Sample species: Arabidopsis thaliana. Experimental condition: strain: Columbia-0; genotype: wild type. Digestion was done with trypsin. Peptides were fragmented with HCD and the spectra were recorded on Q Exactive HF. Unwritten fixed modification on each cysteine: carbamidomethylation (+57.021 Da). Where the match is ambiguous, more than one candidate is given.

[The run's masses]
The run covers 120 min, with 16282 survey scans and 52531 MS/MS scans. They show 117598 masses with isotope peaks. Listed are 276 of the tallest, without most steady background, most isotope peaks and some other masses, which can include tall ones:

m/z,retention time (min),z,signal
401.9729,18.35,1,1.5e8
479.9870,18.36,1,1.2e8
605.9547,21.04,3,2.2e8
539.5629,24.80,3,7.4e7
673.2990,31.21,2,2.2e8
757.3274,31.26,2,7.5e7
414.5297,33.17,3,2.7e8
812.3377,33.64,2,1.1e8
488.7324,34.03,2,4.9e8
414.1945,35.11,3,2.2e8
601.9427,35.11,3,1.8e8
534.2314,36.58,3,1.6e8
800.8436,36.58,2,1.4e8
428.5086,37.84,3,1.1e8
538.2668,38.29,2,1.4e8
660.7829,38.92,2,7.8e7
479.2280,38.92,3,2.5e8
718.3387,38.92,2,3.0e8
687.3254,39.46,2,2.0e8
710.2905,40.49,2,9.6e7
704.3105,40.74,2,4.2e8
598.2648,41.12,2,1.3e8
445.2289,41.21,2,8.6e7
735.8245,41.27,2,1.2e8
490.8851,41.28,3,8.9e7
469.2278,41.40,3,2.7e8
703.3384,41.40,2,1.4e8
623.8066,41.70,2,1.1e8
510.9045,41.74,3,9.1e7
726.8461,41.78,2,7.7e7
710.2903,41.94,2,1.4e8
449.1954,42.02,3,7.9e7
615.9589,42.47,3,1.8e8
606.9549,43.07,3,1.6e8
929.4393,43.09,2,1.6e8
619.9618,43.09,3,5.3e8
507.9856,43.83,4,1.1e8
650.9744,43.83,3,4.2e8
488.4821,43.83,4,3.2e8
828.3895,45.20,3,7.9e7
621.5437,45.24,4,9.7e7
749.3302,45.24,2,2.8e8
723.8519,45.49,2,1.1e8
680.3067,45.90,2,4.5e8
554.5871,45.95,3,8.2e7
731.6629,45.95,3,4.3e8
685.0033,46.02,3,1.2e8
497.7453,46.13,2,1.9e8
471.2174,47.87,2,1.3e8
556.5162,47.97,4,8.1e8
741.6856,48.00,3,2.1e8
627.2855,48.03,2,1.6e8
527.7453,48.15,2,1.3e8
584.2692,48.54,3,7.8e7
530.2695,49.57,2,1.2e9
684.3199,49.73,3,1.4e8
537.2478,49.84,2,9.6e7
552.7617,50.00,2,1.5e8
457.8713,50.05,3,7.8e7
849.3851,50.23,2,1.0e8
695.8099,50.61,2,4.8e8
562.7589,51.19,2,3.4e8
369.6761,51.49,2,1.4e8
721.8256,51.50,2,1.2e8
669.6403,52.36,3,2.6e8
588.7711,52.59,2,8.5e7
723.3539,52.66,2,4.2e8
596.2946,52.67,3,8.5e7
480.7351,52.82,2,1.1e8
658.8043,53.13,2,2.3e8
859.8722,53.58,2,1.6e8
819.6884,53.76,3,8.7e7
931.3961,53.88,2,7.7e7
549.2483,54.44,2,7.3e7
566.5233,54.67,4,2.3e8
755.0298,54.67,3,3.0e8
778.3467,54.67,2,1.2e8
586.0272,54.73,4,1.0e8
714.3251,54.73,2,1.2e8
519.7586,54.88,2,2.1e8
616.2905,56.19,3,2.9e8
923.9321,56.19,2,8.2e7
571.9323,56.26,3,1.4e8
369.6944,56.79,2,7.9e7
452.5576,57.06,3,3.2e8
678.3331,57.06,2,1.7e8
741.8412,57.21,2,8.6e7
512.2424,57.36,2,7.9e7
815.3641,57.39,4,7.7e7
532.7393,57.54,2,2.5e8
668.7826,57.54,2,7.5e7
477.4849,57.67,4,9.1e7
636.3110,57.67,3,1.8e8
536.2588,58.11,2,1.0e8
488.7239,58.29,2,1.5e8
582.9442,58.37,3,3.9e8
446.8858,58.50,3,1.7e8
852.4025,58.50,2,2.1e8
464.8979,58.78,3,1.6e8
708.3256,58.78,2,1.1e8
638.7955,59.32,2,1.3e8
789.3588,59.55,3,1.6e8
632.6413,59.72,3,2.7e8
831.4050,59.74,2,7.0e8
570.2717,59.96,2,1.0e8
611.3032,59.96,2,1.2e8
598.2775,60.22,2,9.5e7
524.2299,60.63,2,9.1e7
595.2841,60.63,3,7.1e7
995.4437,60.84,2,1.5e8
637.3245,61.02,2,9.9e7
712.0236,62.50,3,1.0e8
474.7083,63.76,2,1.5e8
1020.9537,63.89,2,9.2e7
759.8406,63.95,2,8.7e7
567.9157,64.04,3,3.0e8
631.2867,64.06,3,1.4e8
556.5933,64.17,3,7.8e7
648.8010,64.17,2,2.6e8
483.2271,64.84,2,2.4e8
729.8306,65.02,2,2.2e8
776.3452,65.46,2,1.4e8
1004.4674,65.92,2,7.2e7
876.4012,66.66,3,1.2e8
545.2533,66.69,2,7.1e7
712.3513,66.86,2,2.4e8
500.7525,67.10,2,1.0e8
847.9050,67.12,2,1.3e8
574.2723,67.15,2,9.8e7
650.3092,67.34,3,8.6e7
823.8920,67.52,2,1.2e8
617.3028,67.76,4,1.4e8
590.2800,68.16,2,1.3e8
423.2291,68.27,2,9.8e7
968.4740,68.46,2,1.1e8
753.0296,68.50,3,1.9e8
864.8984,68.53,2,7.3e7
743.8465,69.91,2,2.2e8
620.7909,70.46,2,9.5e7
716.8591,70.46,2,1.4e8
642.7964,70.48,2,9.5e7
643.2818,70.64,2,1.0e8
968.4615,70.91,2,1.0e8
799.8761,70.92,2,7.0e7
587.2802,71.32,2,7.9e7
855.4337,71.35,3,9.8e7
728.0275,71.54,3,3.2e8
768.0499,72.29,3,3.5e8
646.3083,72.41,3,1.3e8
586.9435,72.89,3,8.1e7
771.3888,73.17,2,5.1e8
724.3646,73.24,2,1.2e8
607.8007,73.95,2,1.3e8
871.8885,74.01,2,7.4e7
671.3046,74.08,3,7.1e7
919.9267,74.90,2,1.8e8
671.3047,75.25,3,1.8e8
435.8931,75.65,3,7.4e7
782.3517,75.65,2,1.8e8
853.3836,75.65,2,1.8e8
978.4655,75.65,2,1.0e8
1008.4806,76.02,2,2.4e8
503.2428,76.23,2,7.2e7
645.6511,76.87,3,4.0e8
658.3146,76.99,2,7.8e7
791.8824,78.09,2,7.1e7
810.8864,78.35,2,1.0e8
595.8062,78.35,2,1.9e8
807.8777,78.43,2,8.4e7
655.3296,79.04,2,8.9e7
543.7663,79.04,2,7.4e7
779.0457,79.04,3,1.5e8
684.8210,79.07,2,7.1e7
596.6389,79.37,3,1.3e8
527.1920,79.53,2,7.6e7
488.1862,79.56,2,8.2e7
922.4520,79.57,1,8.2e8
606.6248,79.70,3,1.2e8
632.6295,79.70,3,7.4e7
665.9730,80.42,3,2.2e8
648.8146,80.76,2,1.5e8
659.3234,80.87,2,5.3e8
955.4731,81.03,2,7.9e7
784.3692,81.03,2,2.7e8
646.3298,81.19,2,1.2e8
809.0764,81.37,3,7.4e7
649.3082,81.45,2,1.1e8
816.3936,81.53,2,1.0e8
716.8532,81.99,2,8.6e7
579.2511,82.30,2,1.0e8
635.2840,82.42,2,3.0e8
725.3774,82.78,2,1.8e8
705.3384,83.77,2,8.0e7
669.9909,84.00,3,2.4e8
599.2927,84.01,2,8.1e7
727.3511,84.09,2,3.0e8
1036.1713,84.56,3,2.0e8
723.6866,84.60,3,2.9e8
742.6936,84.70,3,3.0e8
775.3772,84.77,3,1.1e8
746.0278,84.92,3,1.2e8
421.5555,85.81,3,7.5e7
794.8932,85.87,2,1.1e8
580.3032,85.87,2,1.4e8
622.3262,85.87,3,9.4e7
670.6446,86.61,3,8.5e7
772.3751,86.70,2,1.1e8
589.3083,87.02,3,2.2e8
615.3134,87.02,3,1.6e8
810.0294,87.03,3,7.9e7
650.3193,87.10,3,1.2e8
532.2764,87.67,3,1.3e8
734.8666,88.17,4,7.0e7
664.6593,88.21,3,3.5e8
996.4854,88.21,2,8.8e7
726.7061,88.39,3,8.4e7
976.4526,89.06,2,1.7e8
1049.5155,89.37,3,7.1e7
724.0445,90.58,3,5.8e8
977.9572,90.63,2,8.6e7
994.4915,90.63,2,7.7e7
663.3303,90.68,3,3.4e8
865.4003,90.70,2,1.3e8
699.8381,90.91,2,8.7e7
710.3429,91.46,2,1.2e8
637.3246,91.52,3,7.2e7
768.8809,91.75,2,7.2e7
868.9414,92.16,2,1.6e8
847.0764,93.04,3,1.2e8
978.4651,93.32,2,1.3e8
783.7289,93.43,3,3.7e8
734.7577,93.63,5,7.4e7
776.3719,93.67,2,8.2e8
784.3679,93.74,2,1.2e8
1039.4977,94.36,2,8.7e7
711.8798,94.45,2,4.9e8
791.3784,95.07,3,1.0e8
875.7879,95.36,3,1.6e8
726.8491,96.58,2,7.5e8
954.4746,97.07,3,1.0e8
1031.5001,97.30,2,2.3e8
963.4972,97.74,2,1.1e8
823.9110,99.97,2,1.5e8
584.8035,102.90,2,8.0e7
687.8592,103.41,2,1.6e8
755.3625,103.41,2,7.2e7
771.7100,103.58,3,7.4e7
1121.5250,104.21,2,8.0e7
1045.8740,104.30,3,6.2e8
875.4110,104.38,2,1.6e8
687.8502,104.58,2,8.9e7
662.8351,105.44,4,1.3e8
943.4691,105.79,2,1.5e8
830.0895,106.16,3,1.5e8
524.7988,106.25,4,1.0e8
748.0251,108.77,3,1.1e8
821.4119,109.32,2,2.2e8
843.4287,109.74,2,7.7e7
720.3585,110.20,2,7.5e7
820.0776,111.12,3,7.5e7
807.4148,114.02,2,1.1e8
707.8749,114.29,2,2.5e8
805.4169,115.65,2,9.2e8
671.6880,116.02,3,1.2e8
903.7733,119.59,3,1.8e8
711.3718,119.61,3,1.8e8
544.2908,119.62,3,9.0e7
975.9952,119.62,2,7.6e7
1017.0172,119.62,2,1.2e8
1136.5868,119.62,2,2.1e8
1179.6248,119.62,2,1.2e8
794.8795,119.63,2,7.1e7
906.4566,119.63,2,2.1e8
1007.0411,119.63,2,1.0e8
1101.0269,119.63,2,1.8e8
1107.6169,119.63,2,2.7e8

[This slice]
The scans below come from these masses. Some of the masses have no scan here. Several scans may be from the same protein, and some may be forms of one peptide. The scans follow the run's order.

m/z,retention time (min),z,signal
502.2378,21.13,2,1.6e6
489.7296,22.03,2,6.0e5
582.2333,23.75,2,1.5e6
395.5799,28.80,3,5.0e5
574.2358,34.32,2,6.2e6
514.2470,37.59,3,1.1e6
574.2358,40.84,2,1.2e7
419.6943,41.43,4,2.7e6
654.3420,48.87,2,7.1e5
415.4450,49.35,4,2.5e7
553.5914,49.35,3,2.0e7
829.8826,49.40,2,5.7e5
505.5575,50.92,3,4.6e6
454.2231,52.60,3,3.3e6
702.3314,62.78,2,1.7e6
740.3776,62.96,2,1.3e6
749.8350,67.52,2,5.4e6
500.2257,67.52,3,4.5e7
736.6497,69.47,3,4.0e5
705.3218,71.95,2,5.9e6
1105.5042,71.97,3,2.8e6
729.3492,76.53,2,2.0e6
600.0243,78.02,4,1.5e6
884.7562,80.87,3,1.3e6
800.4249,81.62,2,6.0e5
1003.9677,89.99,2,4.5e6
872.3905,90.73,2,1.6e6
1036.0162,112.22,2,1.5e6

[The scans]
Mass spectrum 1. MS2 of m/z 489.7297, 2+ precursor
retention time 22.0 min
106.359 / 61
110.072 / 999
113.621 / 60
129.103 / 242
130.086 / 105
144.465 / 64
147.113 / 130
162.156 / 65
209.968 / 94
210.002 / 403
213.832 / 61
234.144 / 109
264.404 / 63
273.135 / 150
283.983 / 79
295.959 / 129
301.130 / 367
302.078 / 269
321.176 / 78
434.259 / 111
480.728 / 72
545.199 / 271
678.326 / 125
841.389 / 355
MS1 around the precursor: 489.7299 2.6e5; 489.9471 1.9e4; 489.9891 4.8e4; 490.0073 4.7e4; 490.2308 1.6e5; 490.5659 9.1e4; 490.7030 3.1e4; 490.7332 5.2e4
Interpreted peaks: immonium H 110.072, y1-H2O+ 129.103, y1-NH3+ 130.086, y1+ 147.113, y2+ 234.144, a2+ 273.135, b2+ 301.130, y3+ 321.176, y4+ 434.259, parent-H2O++ 480.728, b4+ 545.199, y6+ 678.326, y7+ 841.389
Proposed sequence: HYEDLSSK - confident, 99%

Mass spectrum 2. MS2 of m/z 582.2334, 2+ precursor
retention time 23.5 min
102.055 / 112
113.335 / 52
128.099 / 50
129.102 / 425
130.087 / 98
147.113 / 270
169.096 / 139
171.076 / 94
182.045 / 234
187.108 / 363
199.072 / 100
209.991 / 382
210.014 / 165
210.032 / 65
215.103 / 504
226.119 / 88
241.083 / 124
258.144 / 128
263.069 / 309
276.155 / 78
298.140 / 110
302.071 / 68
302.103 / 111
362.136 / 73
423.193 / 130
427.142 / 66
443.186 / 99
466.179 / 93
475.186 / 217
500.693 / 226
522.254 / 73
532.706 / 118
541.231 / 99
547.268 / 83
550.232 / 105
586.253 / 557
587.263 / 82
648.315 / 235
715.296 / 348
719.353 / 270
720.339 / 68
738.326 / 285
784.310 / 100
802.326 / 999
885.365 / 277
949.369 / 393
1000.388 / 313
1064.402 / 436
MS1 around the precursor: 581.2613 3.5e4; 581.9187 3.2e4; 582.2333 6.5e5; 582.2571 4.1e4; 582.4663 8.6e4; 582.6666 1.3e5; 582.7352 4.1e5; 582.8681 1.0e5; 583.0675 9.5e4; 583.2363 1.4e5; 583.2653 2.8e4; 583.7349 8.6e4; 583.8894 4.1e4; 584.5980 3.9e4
Interpreted peaks: immonium E 102.055, y1-H2O+ 129.102, y1-NH3+ 130.087, y1+ 147.113, a2+ 187.108, b2+ 215.103, y2-H2O+ 258.144, int. DM[+15.9949] 263.069, y2+ 276.155, b3-CH4SO+ 298.140, b3+ 362.136, y3+ 423.193, y7-CH4SO++ 443.186, y7-H2O++ 466.179, y7++ 475.186, y4-CH4SO+ 522.254, y8++ 532.706, parent-CH4SO++ 550.232, y4+ 586.253, y5+ 715.296, y6-CH4SO+ 738.326, y6-H2O+ 784.310, y6+ 802.326, y7-CH4SO+ 885.365, y7+ 949.369, y8-CH4SO+ 1000.388, y8+ 1064.402
Proposed sequence: VDM[+15.9949]SEYM[+15.9949]EK - confident, 99%

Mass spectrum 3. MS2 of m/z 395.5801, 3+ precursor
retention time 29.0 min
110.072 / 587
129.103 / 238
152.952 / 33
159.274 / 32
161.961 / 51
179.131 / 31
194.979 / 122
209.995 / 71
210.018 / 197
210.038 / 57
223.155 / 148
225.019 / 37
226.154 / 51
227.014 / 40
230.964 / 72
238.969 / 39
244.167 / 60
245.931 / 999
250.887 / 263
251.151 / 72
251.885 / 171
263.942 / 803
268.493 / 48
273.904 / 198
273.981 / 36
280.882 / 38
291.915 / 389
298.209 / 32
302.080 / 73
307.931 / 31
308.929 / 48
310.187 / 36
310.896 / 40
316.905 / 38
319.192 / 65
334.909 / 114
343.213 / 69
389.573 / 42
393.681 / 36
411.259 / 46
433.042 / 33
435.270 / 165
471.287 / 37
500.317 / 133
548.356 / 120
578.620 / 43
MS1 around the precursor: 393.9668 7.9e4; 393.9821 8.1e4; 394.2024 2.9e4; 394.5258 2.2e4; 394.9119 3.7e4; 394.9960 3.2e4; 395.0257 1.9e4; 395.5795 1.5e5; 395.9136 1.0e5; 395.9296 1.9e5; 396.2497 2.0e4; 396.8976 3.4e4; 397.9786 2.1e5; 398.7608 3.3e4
Interpreted peaks: immonium H 110.072, y1-H2O+ 129.103, a2+ 223.155, y2-H2O+ 226.154, y2+ 244.167, b2+ 251.151, y6++ 319.192, b6++ 343.213, parent-H2O+++ 389.573, y8++ 411.259, b4+ 435.270, b9++ 471.287, y5+ 500.317, b5+ 548.356
Proposed sequence: HLIAIHAGKPK - confident, 99%

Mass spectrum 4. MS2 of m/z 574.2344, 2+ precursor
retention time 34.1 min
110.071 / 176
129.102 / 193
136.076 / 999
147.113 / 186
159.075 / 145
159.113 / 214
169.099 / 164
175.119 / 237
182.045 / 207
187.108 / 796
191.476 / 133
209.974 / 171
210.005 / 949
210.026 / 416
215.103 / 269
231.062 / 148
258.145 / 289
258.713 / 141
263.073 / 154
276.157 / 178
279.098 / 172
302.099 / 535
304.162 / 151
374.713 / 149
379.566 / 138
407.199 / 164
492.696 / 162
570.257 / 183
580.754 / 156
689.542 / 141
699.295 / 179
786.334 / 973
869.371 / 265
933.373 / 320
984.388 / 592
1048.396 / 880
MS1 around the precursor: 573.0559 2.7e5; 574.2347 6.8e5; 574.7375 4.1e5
Against scan 2, the neutral mass is about 16.00 Da lighter. Shared peaks include scan 2's b2+, y1+ and y2+. Shifted by that mass: scan 2's y3+ to 407.199, y4+ to 570.257, y5+ to 699.295, y6+ to 786.334, y7+ to 933.373.
Interpreted peaks: y1-H2O+ 129.102, immonium Y 136.076, y1+ 147.113, a2+ 187.108, b2+ 215.103, y2-H2O+ 258.145, y2+ 276.157, y3+ 407.199, y4+ 570.257, y5+ 699.295, y6+ 786.334, y7-CH4SO+ 869.371, y7+ 933.373, y8+ 1048.396
Proposed sequence: VDM[+15.9949]SEYMEK - confident, 99%

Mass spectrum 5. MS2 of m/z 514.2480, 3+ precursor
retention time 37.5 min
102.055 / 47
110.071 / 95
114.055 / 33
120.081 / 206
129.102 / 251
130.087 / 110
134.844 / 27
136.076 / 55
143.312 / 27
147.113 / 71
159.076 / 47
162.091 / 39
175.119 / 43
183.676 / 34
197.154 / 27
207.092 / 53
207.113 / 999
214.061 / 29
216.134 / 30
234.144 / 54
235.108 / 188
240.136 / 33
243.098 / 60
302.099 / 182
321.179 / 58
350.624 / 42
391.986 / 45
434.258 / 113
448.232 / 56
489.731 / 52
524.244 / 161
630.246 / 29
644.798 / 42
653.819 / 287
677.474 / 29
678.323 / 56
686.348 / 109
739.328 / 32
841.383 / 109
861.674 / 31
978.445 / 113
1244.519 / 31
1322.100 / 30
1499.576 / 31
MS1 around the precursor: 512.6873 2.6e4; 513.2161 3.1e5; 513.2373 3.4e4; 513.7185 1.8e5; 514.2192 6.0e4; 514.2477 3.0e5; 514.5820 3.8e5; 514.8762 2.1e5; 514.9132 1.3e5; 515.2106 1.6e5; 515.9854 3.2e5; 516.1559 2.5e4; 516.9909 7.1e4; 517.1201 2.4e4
Against scan 1, this peptide measures about 562.28 Da heavier. The peaks in common include scan 1's y1+, y2+, y3+, y4+, y6+ and y7+.
Interpreted peaks: immonium E 102.055, immonium H 110.071, immonium F 120.081, y1-H2O+ 129.102, y1-NH3+ 130.087, immonium Y 136.076, y1+ 147.113, a2+ 207.113, y2-H2O+ 216.134, y2+ 234.144, b2+ 235.108, y3+ 321.179, y4+ 434.258, y8++ 489.731, y11++ 653.819, y6+ 678.323, y7+ 841.383, y8+ 978.445
Proposed sequence: SFAEKHYEDLSSK - confident, 99%

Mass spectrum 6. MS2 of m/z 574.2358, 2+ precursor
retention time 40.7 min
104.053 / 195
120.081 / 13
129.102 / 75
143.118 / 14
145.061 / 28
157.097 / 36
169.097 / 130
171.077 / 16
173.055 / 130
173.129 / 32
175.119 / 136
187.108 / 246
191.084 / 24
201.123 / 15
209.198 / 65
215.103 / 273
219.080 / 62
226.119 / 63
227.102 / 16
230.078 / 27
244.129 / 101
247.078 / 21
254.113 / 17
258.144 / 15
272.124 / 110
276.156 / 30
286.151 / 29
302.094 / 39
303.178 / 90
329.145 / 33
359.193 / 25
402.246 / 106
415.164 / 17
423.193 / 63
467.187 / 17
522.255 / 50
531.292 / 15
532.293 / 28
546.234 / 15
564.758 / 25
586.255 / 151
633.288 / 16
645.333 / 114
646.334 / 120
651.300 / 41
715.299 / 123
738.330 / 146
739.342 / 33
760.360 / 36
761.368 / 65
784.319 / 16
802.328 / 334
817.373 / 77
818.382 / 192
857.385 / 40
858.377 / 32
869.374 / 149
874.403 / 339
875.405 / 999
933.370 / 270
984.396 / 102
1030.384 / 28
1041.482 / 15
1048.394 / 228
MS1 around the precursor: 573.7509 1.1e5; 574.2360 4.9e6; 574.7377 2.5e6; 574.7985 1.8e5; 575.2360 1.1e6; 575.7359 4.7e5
Same precursor as scan 4, but 7 min later. A modification may sit on another residue here, which would move the fragments between the two sites. Shared peaks include that scan's b2+, y2+, y7+ and y8+.
Interpreted peaks: immonium M 104.053, y1-H2O+ 129.102, a2+ 187.108, b2+ 215.103, y2-H2O+ 258.144, y2+ 276.156, y3-CH4SO+ 359.193, b4-H2O+ 415.164, y3+ 423.193, y7++ 467.187, y4-CH4SO+ 522.255, y4+ 586.255, y5-CH4SO+ 651.300, y5+ 715.299, y6-CH4SO+ 738.330, y6-H2O+ 784.319, y6+ 802.328, y7-CH4SO+ 869.374, y7+ 933.370, y8-CH4SO+ 984.396, y8-H2O+ 1030.384, y8+ 1048.394
Proposed sequence: VDMSEYM[+15.9949]EK - confident, 99%

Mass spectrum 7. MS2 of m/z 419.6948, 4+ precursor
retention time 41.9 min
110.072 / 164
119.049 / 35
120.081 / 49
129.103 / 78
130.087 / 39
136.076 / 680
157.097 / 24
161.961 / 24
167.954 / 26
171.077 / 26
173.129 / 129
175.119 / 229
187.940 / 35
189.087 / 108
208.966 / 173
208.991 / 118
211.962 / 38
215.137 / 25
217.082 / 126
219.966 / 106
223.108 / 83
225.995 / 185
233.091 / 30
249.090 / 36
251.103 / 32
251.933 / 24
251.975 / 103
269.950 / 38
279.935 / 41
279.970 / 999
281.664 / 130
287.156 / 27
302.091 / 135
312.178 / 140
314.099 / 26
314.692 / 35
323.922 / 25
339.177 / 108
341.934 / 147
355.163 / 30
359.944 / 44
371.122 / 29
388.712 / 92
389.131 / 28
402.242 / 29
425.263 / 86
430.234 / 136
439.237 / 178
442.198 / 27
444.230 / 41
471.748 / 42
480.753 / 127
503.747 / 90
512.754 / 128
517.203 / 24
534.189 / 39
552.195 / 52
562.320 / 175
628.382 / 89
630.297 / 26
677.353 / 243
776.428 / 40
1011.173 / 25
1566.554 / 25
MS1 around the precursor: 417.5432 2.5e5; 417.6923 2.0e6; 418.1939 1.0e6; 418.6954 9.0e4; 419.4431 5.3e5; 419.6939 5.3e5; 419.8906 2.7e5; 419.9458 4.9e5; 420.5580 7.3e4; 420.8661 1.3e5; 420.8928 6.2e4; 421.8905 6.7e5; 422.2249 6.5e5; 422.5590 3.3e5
Interpreted peaks: immonium H 110.072, int. GV-CO 129.103, immonium Y 136.076, int. GV 157.097, y1+ 175.119, int. SE-CO 189.087, int. SE 217.082, a2+ 223.108, b2-H2O+ 233.091, int. M[+15.9949]T 249.090, b2+ 251.103, y4++ 281.664, y2+ 312.178, y5++ 339.177, y6++ 388.712, int. SEN[+0.9840]G 389.131, y3+ 425.263, y7-H2O++ 430.234, y7++ 439.237, y8-CH4SO++ 480.753, y8-H2O++ 503.747, y8++ 512.754, b5-H2O+ 534.189, b5+ 552.195, y4+ 562.320, y5+ 677.353
Proposed sequence: YSEN[+0.9840]GVM[+15.9949]TVDHLHR isolated at M+1 - fairly confident, 90%

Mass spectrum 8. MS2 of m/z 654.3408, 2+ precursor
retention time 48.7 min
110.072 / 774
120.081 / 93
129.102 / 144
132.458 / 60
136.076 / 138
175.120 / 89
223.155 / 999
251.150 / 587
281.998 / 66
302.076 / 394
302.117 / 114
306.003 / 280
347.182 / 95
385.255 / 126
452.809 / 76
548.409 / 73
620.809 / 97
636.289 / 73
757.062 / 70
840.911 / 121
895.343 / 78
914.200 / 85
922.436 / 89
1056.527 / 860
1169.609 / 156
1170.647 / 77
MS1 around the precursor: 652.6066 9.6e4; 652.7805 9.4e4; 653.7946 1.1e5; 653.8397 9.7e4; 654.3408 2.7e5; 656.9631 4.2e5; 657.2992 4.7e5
Interpreted peaks: immonium H 110.072, y1+ 175.120, a2+ 223.155, b2+ 251.150, b3-H2O+ 347.182, y3+ 385.255, b8+ 922.436, y9+ 1056.527, y10+ 1169.609
Proposed sequence: HINEEEGIPLR isolated at M+1 - leaning, 75%

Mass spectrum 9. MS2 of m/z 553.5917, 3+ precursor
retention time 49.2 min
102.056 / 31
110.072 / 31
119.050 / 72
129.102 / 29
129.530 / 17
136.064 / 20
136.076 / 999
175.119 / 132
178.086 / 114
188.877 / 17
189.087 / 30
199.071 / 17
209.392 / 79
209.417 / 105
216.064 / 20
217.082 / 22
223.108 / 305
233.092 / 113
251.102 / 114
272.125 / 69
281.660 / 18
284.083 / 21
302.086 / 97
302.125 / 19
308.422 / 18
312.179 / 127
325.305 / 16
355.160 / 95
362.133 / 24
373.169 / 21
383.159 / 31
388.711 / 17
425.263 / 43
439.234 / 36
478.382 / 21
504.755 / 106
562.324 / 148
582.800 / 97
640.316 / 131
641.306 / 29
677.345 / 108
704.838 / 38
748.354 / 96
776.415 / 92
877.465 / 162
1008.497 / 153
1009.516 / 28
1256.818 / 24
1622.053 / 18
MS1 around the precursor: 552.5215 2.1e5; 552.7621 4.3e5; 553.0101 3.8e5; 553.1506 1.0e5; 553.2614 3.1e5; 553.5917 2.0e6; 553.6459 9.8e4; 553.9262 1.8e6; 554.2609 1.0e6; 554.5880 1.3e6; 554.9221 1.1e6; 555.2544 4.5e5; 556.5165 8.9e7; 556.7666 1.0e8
Interpreted peaks: immonium E 102.056, immonium H 110.072, immonium Y 136.076, y1+ 175.119, int. SE-CO 189.087, int. SE-H2O 199.071, int. SE 217.082, a2+ 223.108, b2-H2O+ 233.092, b2+ 251.102, int. N[+0.9840]GV 272.125, y4++ 281.660, y2+ 312.179, b3-H2O+ 362.133, y6++ 388.711, y3+ 425.263, y7++ 439.234, y8++ 504.755, y4+ 562.324, y10++ 582.800, y11++ 640.316, y5+ 677.345, y12++ 704.838, y13++ 748.354, y6+ 776.415, y7+ 877.465, y8+ 1008.497
Proposed sequence: YSEN[+0.9840]GVMTVDHLHR - confident, 99%

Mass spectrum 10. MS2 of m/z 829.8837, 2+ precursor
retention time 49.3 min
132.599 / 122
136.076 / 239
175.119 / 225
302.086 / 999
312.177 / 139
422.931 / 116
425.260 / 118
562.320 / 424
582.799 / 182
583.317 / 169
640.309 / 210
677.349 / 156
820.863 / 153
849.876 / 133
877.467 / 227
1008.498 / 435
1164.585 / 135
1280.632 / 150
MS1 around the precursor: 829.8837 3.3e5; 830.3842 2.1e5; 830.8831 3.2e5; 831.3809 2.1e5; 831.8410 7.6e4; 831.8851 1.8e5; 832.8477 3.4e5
The same neutral mass as scan 9, in a different charge state and at about the same time. The peaks in common include that scan's y2+, y3+, y4+, y5+, y7+, y8+, y10++ and y11++.
Interpreted peaks: immonium Y 136.076, y1+ 175.119, y2+ 312.177, y3+ 425.260, y4+ 562.320, y10++ 582.799, y11++ 640.309, y5+ 677.349, parent-H2O++ 820.863, y7+ 877.467, y8+ 1008.498, y10+ 1164.585
Proposed sequence: YSEN[+0.9840]GVMTVDHLHR - fairly confident, 90%

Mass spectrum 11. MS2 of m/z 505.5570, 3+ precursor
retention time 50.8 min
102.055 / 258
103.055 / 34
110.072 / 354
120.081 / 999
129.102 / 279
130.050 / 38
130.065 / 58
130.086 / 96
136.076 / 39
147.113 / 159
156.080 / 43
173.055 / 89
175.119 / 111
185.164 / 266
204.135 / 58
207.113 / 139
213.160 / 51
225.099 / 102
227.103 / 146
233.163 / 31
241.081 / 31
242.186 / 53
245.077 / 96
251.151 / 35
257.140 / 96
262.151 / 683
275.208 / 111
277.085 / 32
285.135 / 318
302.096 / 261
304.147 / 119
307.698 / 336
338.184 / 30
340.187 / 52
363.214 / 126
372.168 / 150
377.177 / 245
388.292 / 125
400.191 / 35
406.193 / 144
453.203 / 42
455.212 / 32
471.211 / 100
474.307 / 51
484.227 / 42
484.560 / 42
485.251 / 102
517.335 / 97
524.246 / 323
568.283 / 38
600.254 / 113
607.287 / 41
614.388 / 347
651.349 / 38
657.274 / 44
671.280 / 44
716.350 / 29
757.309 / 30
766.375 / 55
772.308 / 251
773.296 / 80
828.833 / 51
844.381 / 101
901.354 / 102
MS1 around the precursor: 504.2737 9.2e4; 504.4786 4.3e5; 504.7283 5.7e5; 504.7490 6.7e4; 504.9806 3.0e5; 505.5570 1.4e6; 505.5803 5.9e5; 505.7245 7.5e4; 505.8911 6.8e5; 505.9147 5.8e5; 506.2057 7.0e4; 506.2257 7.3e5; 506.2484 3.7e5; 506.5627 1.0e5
Interpreted peaks: immonium E 102.055, immonium H 110.072, immonium F 120.081, y1+ 175.119, a2+ 207.113, y2+ 262.151, int. SHL 338.184, b3+ 372.168, y3+ 377.177, parent-CH4SO+++ 484.227, parent-CH4SO+++ isotope 484.560, b4+ 485.251, y4+ 524.246, b5-H2O+ 568.283, y5-CH4SO+ 607.287, y5+ 671.280, b7+ 844.381
Proposed sequence: FSHLTEEM[+15.9949]FDSR - confident, 99%

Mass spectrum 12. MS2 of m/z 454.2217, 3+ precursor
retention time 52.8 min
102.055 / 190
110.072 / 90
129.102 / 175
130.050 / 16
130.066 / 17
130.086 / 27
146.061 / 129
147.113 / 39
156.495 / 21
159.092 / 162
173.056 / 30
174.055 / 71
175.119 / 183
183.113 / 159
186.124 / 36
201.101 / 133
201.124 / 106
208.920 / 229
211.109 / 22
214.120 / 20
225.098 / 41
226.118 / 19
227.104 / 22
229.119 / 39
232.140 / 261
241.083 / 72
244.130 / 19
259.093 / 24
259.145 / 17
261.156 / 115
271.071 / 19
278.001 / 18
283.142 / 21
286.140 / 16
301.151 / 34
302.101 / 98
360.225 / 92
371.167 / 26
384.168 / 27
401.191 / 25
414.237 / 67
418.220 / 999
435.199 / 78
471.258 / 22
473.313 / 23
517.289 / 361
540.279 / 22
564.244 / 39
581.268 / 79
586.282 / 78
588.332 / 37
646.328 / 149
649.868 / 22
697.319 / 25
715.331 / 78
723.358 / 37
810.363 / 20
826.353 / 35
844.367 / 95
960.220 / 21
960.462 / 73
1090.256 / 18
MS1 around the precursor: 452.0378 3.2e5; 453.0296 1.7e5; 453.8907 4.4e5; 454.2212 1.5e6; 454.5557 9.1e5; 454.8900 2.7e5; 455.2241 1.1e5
Interpreted peaks: immonium E 102.055, immonium W 159.092, int. GD 173.056, y1+ 175.119, b2+ 186.124, y3-NH3++ 201.101, int. DL-CO 201.124, int. DL 229.119, y2+ 232.140, int. EE-H2O 241.083, int. KD 244.130, int. EE 259.093, y4++ 259.145, b3-H2O+ 283.142, int. DLG 286.140, b3+ 301.151, y3-NH3+ 401.191, b4+ 414.237, y3+ 418.220, b5+ 471.258, y4+ 517.289, b6+ 586.282, y5+ 646.328, b7-H2O+ 697.319, b7+ 715.331, b8-H2O+ 826.353, b8+ 844.367
Proposed sequence: GKDLGDEEVWGR - confident, 99%

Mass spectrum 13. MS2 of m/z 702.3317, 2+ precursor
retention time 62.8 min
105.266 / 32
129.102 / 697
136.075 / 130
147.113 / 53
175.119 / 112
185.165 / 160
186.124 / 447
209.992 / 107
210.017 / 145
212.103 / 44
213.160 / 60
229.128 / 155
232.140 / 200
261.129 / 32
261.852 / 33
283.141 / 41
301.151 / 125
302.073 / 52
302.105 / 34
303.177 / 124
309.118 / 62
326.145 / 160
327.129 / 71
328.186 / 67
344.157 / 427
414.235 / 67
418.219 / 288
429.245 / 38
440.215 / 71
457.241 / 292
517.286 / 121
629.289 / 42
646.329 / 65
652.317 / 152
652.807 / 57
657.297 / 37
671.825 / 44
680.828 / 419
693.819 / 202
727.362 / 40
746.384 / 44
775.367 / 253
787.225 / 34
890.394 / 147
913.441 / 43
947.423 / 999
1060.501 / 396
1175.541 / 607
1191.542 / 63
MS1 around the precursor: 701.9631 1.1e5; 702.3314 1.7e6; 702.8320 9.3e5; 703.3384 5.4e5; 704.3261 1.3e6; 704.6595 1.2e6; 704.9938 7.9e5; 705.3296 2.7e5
Against scan 12, this peptide measures about 43.01 Da heavier. Shared peaks include that scan's y1+, y2+, y3+, y4+ and y5+. Shifted by that mass: scan 12's b2+ to 229.128, b3+ to 344.157, b4+ to 457.241, b6+ to 629.289.
Interpreted peaks: y1+ 175.119, b2-NH3+ 212.103, b2+ 229.128, y2+ 232.140, b3-H2O+ 326.145, b3-NH3+ 327.129, b3+ 344.157, int. KDLG 414.235, y3+ 418.219, a4+ 429.245, b4-NH3+ 440.215, b4+ 457.241, y4+ 517.286, b6+ 629.289, y5+ 646.329, y11++ 652.317, parent-NH3++ 693.819, y6+ 775.367, y7+ 890.394, y8+ 947.423, y9+ 1060.501, y10+ 1175.541
Proposed sequence: [+43.0058]-GKDLGDEEVWGR - fairly confident, 90%

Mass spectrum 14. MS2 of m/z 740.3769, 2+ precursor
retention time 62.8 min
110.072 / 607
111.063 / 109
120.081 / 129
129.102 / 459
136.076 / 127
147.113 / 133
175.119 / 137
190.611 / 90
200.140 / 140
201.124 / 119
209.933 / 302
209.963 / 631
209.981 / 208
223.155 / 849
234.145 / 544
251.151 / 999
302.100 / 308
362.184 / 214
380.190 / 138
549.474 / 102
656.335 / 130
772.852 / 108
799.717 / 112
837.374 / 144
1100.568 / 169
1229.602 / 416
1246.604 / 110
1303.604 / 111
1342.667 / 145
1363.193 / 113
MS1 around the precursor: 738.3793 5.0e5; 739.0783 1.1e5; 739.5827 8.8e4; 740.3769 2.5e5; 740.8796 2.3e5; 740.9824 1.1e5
Interpreted peaks: immonium H 110.072, y1-H2O+ 129.102, immonium Y 136.076, y1+ 147.113, int. IS 201.124, a2+ 223.155, y2+ 234.145, b2+ 251.151, b3-H2O+ 362.184, b3+ 380.190, b5+ 656.335, y9+ 1100.568, y10+ 1229.602, b10+ 1246.604, y11+ 1342.667
Proposed sequence: HLEYLYNEAISK - confident, 99%

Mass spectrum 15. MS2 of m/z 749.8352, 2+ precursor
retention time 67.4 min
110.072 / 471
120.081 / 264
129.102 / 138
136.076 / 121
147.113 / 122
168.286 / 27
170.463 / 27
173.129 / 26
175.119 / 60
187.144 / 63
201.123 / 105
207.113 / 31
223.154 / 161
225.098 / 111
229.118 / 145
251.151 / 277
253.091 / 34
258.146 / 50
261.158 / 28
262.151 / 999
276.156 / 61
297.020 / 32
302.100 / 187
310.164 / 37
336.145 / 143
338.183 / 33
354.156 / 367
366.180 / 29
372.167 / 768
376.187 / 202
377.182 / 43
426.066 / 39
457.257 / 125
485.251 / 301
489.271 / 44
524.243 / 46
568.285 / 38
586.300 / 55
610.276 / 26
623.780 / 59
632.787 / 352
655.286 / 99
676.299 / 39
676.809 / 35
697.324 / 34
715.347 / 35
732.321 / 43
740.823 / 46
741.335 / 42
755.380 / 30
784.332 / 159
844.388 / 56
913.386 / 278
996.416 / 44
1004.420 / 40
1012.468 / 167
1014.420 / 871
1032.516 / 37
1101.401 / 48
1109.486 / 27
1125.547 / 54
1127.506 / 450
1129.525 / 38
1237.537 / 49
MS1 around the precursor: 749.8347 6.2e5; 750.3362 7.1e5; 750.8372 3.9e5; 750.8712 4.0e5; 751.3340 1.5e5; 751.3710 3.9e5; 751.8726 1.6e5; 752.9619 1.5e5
Relative to scan 11, this peptide measures about 15.99 Da lighter. Recurring here: that scan's b3+, b4+, b7+, y1+, y2+, y3+ and y4+. Moved by the same mass: scan 11's y5+ to 655.286.
Interpreted peaks: immonium H 110.072, immonium F 120.081, y1+ 175.119, a2+ 207.113, int. HL-CO 223.154, int. SH 225.098, int. HL 251.151, y2+ 262.151, int. SHL 338.183, b3-H2O+ 354.156, b3+ 372.167, y3+ 377.182, a4+ 457.257, b4+ 485.251, y4+ 524.243, b5-H2O+ 568.285, b5+ 586.300, y10-H2O++ 623.780, y10++ 632.787, y5+ 655.286, y11++ 676.299, b6-H2O+ 697.324, b6+ 715.347, parent-H2O++ 740.823, y6+ 784.332, b7+ 844.388, y7+ 913.386, y8-H2O+ 996.416, y8+ 1014.420, y9-H2O+ 1109.486, y9+ 1127.506, b10+ 1237.537
Proposed sequence: FSHLTEEMFDSR - confident, 99%

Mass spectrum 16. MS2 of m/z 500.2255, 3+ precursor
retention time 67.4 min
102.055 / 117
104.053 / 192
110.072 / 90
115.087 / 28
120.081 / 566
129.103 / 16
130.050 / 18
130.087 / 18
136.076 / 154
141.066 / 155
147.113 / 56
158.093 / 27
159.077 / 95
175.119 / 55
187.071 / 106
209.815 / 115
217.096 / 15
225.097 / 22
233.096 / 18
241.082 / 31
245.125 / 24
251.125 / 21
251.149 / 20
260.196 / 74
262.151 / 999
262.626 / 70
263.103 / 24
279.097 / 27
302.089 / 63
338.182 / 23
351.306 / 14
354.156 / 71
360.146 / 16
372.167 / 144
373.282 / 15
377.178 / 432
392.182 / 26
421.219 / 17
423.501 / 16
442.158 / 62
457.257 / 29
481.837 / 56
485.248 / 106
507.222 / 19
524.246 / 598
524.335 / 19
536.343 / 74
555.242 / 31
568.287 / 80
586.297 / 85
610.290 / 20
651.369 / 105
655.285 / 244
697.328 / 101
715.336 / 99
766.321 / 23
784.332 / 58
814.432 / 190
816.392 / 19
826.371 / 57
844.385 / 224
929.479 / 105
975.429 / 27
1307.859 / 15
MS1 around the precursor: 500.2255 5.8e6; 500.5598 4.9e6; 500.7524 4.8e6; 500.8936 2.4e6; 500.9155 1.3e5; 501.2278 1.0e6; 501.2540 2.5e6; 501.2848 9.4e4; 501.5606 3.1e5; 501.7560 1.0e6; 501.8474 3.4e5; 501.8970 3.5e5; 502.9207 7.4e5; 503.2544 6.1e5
Same neutral mass as scan 15, at another charge and at about the same time. Shared peaks include that scan's b6+, b7+, y1+, y2+, y3+, y4+, y5+ and y6+.
Interpreted peaks: immonium E 102.055, immonium M 104.053, immonium H 110.072, immonium F 120.081, y1-NH3+ 158.093, y1+ 175.119, b2-H2O+ 217.096, int. SH 225.097, y2-NH3+ 245.125, int. HL 251.149, y2+ 262.151, y4++ 262.626, int. FD 263.103, int. SHL 338.182, b3-H2O+ 354.156, y3-NH3+ 360.146, b3+ 372.167, y3+ 377.178, a4+ 457.257, b4+ 485.248, y4-NH3+ 507.222, y4+ 524.246, y9-H2O++ 555.242, b5-H2O+ 568.287, b5+ 586.297, y5+ 655.285, b6-H2O+ 697.328, b6+ 715.336, y6-H2O+ 766.321, y6+ 784.332, a7+ 816.392, b7-H2O+ 826.371, b7+ 844.385, b8+ 975.429
Proposed sequence: FSHLTEEMFDSR - confident, 99%
Likely co-fragmented peptide: ADYDYLIK/2 at m/z 500.75, with y1+ 147.113, b2+ 187.071, y2+ 260.196, y3+ 373.282, y4+ 536.343, y5+ 651.369, y6+ 814.432

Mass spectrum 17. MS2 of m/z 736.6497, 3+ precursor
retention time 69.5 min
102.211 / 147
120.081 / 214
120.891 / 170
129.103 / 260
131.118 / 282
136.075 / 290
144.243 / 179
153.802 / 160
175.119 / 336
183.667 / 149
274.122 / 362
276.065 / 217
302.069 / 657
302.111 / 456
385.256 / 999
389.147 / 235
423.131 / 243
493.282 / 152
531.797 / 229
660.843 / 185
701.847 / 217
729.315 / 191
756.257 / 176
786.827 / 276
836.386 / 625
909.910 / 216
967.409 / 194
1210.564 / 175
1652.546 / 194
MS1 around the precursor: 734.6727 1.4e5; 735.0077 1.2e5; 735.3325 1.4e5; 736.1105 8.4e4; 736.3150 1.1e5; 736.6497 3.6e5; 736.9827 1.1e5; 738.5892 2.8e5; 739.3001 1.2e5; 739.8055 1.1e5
Interpreted peaks: immonium F 120.081, y1+ 175.119, b2+ 274.122, y3+ 385.256, b3+ 389.147, int. CDF 423.131, y12++ 729.315, y13++ 786.827, y15++ 909.910, y16++ 967.409, y10+ 1210.564
Proposed sequence: ICDFVDCSNGICEHDPIR isolated at M+1 - fairly confident, 90%

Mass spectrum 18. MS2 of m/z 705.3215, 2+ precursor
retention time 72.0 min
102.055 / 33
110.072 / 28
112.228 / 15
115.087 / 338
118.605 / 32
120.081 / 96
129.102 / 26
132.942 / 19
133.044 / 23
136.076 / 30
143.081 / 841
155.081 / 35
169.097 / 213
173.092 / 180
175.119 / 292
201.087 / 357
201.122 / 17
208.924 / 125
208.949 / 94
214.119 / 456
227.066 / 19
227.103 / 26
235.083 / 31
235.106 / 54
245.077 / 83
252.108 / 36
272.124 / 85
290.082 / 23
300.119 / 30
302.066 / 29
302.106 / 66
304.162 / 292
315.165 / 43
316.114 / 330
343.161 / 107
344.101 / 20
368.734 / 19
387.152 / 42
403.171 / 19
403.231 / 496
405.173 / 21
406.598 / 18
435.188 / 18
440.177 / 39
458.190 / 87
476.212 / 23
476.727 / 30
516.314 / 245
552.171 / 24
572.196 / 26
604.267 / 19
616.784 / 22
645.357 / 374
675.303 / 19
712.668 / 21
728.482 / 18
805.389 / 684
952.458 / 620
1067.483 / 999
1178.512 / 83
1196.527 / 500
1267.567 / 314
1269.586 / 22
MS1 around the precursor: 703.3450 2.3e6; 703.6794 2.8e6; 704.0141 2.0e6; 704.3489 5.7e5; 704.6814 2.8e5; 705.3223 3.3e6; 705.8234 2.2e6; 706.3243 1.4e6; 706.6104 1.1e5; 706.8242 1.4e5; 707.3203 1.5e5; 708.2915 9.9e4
Interpreted peaks: immonium E 102.055, a2+ 115.087, immonium F 120.081, immonium C(cam) 133.044, b2+ 143.081, int. AE-CO 173.092, y1+ 175.119, int. AE 201.087, b3+ 214.119, int. ED-H2O 227.066, int. ED 245.077, int. AAE 272.124, int. CE 290.082, y2+ 304.162, a4+ 315.165, int. AED 316.114, b4+ 343.161, int. AAED 387.152, y3+ 403.231, b5-H2O+ 440.177, b5+ 458.190, y7++ 476.727, y4+ 516.314, y5+ 645.357, y6+ 805.389, y7+ 952.458, y8+ 1067.483, y9-H2O+ 1178.512, y9+ 1196.527, y10+ 1267.567
Proposed sequence: AAAEDFCEIVER - confident, 99%

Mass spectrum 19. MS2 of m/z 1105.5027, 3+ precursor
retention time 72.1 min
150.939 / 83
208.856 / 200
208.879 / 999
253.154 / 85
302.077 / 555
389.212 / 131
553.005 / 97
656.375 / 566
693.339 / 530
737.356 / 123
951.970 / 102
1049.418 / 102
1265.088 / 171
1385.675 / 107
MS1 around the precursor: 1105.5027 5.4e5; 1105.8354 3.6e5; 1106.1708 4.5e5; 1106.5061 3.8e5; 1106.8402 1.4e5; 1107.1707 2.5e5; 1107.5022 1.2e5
Interpreted peaks: y4+ 389.212, y7+ 656.375, y13++ 693.339, y13+ 1385.675
Proposed sequence: AAIDGCDGVFHTASPVTDDPEQM[+15.9949]VEPAVNGAK - tentative, 60%

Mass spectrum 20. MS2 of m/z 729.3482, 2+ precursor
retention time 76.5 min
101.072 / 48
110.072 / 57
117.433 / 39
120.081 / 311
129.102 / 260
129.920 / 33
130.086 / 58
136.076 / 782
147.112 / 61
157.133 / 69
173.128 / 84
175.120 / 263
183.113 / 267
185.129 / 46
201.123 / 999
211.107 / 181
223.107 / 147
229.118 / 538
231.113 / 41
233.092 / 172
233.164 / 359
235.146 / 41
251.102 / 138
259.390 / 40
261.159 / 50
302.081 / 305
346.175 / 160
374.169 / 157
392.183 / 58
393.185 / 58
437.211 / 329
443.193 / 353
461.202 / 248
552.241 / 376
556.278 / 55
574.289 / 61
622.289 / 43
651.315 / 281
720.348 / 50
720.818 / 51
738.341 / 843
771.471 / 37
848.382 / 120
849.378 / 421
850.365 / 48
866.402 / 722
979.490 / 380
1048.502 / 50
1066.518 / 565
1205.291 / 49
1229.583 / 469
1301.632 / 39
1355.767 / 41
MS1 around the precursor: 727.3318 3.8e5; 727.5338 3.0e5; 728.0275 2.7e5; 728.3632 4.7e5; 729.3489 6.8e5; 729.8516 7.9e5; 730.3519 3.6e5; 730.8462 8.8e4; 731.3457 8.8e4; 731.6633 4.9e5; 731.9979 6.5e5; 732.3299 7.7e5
Interpreted peaks: immonium Q 101.072, immonium F 120.081, immonium Y 136.076, y1+ 175.120, a2+ 201.123, b2-H2O+ 211.107, int. YS-CO 223.107, b2+ 229.118, int. YS-H2O 233.092, int. YS 251.102, b3-H2O+ 374.169, b3+ 392.183, y3+ 437.211, b4-H2O+ 461.202, y4+ 552.241, b5-H2O+ 574.289, y5+ 651.315, y6+ 738.341, y7-H2O+ 848.382, y7-NH3+ 849.378, y7+ 866.402, y8+ 979.490, y9-H2O+ 1048.502, y9+ 1066.518, y10+ 1229.583
Proposed sequence: EVYSLQSVDFDR - confident, 99%

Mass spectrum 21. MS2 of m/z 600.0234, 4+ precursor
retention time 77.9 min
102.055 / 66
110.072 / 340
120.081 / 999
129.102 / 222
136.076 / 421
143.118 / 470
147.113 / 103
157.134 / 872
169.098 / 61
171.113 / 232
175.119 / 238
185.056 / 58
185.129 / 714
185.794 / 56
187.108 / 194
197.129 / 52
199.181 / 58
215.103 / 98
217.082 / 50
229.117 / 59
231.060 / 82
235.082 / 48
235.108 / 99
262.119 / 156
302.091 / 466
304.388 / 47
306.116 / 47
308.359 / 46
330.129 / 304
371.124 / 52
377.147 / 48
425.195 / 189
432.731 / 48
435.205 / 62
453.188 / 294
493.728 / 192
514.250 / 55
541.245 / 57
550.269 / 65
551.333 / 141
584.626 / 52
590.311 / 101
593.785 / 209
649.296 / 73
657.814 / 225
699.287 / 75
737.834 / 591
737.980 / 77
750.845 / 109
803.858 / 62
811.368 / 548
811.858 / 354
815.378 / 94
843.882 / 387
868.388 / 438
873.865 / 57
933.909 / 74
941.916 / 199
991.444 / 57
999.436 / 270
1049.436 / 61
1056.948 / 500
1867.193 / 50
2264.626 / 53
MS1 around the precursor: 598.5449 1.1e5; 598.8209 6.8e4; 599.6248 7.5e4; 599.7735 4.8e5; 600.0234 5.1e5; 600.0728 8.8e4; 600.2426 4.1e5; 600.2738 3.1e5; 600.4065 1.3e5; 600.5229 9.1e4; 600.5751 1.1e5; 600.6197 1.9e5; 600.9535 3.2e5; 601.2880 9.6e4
Interpreted peaks: immonium E 102.055, immonium H 110.072, immonium F 120.081, int. AV-CO 143.118, a2+ 157.134, int. AV 171.113, y1+ 175.119, b2+ 185.129, int. VD-CO 187.108, int. VD 215.103, int. DD 231.060, int. FN 262.119, int. VDD 330.129, int. DFN 377.147, y6++ 425.195, y3+ 435.205, y7++ 493.728, b5+ 514.250, y12+++ 541.245, y8++ 550.269, y9++ 593.785, y10-NH3++ 649.296, y10++ 657.814, y11++ 737.834, y17+++ 737.980, y12++ 811.368, b14-NH3++ 843.882, y13++ 868.388, y14++ 941.916, y15++ 999.436, y16++ 1056.948
Proposed sequence: LAVDDFNFCQSIHREEMER isolated at M+1 - confident, 99%

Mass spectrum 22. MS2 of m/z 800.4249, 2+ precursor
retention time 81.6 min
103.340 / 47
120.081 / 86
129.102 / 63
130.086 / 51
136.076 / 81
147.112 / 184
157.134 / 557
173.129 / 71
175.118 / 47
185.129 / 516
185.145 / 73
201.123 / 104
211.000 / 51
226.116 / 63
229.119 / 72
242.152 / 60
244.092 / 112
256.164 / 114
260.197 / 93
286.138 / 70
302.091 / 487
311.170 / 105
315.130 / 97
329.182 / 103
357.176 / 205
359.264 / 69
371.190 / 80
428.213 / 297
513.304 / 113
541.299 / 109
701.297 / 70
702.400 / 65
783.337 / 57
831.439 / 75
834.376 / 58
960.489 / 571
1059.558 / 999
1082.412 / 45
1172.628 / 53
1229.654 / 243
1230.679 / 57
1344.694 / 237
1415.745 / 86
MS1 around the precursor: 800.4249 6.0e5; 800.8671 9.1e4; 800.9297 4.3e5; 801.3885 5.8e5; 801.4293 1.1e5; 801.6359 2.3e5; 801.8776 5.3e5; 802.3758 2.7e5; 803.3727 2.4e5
Interpreted peaks: y1-H2O+ 129.102, y1-NH3+ 130.086, y1+ 147.112, a2+ 157.134, b2+ 185.129, int. VE-CO 201.123, int. VE 229.119, int. ADG 244.092, b3+ 256.164, y2+ 260.197, int. DGI 286.138, int. LADG 357.176, y3+ 359.264, b4+ 371.190, b5+ 428.213, a6+ 513.304, b6+ 541.299, y6+ 702.400, y7+ 831.439, y8+ 960.489, y9+ 1059.558, y10+ 1172.628, y11+ 1229.654, y12+ 1344.694, y13+ 1415.745
Proposed sequence: ALADGIVEEDEVVIK - confident, 99%

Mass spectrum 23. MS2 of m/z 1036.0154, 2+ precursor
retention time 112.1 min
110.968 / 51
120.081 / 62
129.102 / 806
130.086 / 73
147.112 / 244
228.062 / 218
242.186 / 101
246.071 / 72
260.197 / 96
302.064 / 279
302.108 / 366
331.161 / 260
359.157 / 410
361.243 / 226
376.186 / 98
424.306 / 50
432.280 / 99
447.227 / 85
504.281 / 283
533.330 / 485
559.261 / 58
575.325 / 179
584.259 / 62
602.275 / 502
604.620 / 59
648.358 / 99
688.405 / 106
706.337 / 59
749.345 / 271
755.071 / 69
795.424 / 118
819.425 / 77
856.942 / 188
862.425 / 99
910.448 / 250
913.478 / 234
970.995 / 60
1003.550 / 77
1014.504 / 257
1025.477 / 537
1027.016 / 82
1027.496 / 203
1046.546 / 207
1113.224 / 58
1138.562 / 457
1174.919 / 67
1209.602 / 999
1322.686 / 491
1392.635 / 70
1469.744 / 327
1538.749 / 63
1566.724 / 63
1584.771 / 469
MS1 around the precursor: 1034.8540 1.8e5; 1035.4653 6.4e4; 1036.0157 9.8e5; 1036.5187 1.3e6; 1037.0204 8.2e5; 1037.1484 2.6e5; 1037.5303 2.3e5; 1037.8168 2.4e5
Interpreted peaks: no assignments
Proposed sequence: no peptide assigned

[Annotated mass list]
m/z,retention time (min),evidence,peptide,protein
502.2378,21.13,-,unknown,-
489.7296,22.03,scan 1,HYEDLSSK,NDK1
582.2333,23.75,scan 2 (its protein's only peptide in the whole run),VDM[+15.9949]SEYM[+15.9949]EK,CLPB4 (rests on one peptide)
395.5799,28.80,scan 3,HLIAIHAGKPK,PLC2
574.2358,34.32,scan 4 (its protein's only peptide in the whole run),VDM[+15.9949]SEYMEK,CLPB4 (rests on one peptide)
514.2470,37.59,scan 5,SFAEKHYEDLSSK,NDK1
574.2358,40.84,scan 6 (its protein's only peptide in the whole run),VDMSEYM[+15.9949]EK,CLPB4 (rests on one peptide)
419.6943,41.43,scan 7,YSEN[+0.9840]GVM[+15.9949]TVDHLHR isolated at M+1,PLC2
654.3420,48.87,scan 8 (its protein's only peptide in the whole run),HINEEEGIPLR isolated at M+1 (uncertain),"At1g71900, if the peptide is right (rests on one peptide)"
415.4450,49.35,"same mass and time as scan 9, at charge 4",YSEN[+0.9840]GVMTVDHLHR,PLC2
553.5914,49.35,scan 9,YSEN[+0.9840]GVMTVDHLHR,PLC2
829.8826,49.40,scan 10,YSEN[+0.9840]GVMTVDHLHR,PLC2
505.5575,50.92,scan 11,FSHLTEEM[+15.9949]FDSR,NAA25
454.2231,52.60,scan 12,GKDLGDEEVWGR,PLC2
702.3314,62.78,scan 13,[+43.0058]-GKDLGDEEVWGR,PLC2
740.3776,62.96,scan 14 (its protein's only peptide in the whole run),HLEYLYNEAISK,PIR1 (rests on one peptide)
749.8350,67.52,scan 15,FSHLTEEMFDSR,NAA25
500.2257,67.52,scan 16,FSHLTEEMFDSR,NAA25
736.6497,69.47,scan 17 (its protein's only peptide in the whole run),ICDFVDCSNGICEHDPIR isolated at M+1,GT19 (rests on one peptide)
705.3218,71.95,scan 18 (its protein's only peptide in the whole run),AAAEDFCEIVER,TatD related DNase (A0A654FF54) (rests on one peptide)
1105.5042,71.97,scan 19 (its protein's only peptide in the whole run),AAIDGCDGVFHTASPVTDDPEQM[+15.9949]VEPAVNGAK (uncertain),"CCR1, if the peptide is right (rests on one peptide)"
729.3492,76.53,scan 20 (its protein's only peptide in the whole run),EVYSLQSVDFDR,Uncharacterized protein (A0A178V1T8) (rests on one peptide)
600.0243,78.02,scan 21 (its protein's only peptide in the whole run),LAVDDFNFCQSIHREEMER isolated at M+1,GA2 (rests on one peptide)
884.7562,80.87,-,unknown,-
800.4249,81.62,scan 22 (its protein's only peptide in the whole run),ALADGIVEEDEVVIK,At3g52260 (rests on one peptide)
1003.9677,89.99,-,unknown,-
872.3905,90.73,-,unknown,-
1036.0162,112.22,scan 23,unknown,-

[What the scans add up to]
- Scans 1 and 5: 2 peptides of Nucleoside diphosphate kinase 1 (NDK1, P39207). These scans cover residues 43-55 of its 149 residues.
- Scans 3, 7, 9, 10, 12 and 13: 3 peptides of Phosphoinositide phospholipase C 2 (PLC2, Q39033). These scans cover residues 34-47, 265-276 and 318-328 of its 581 residues.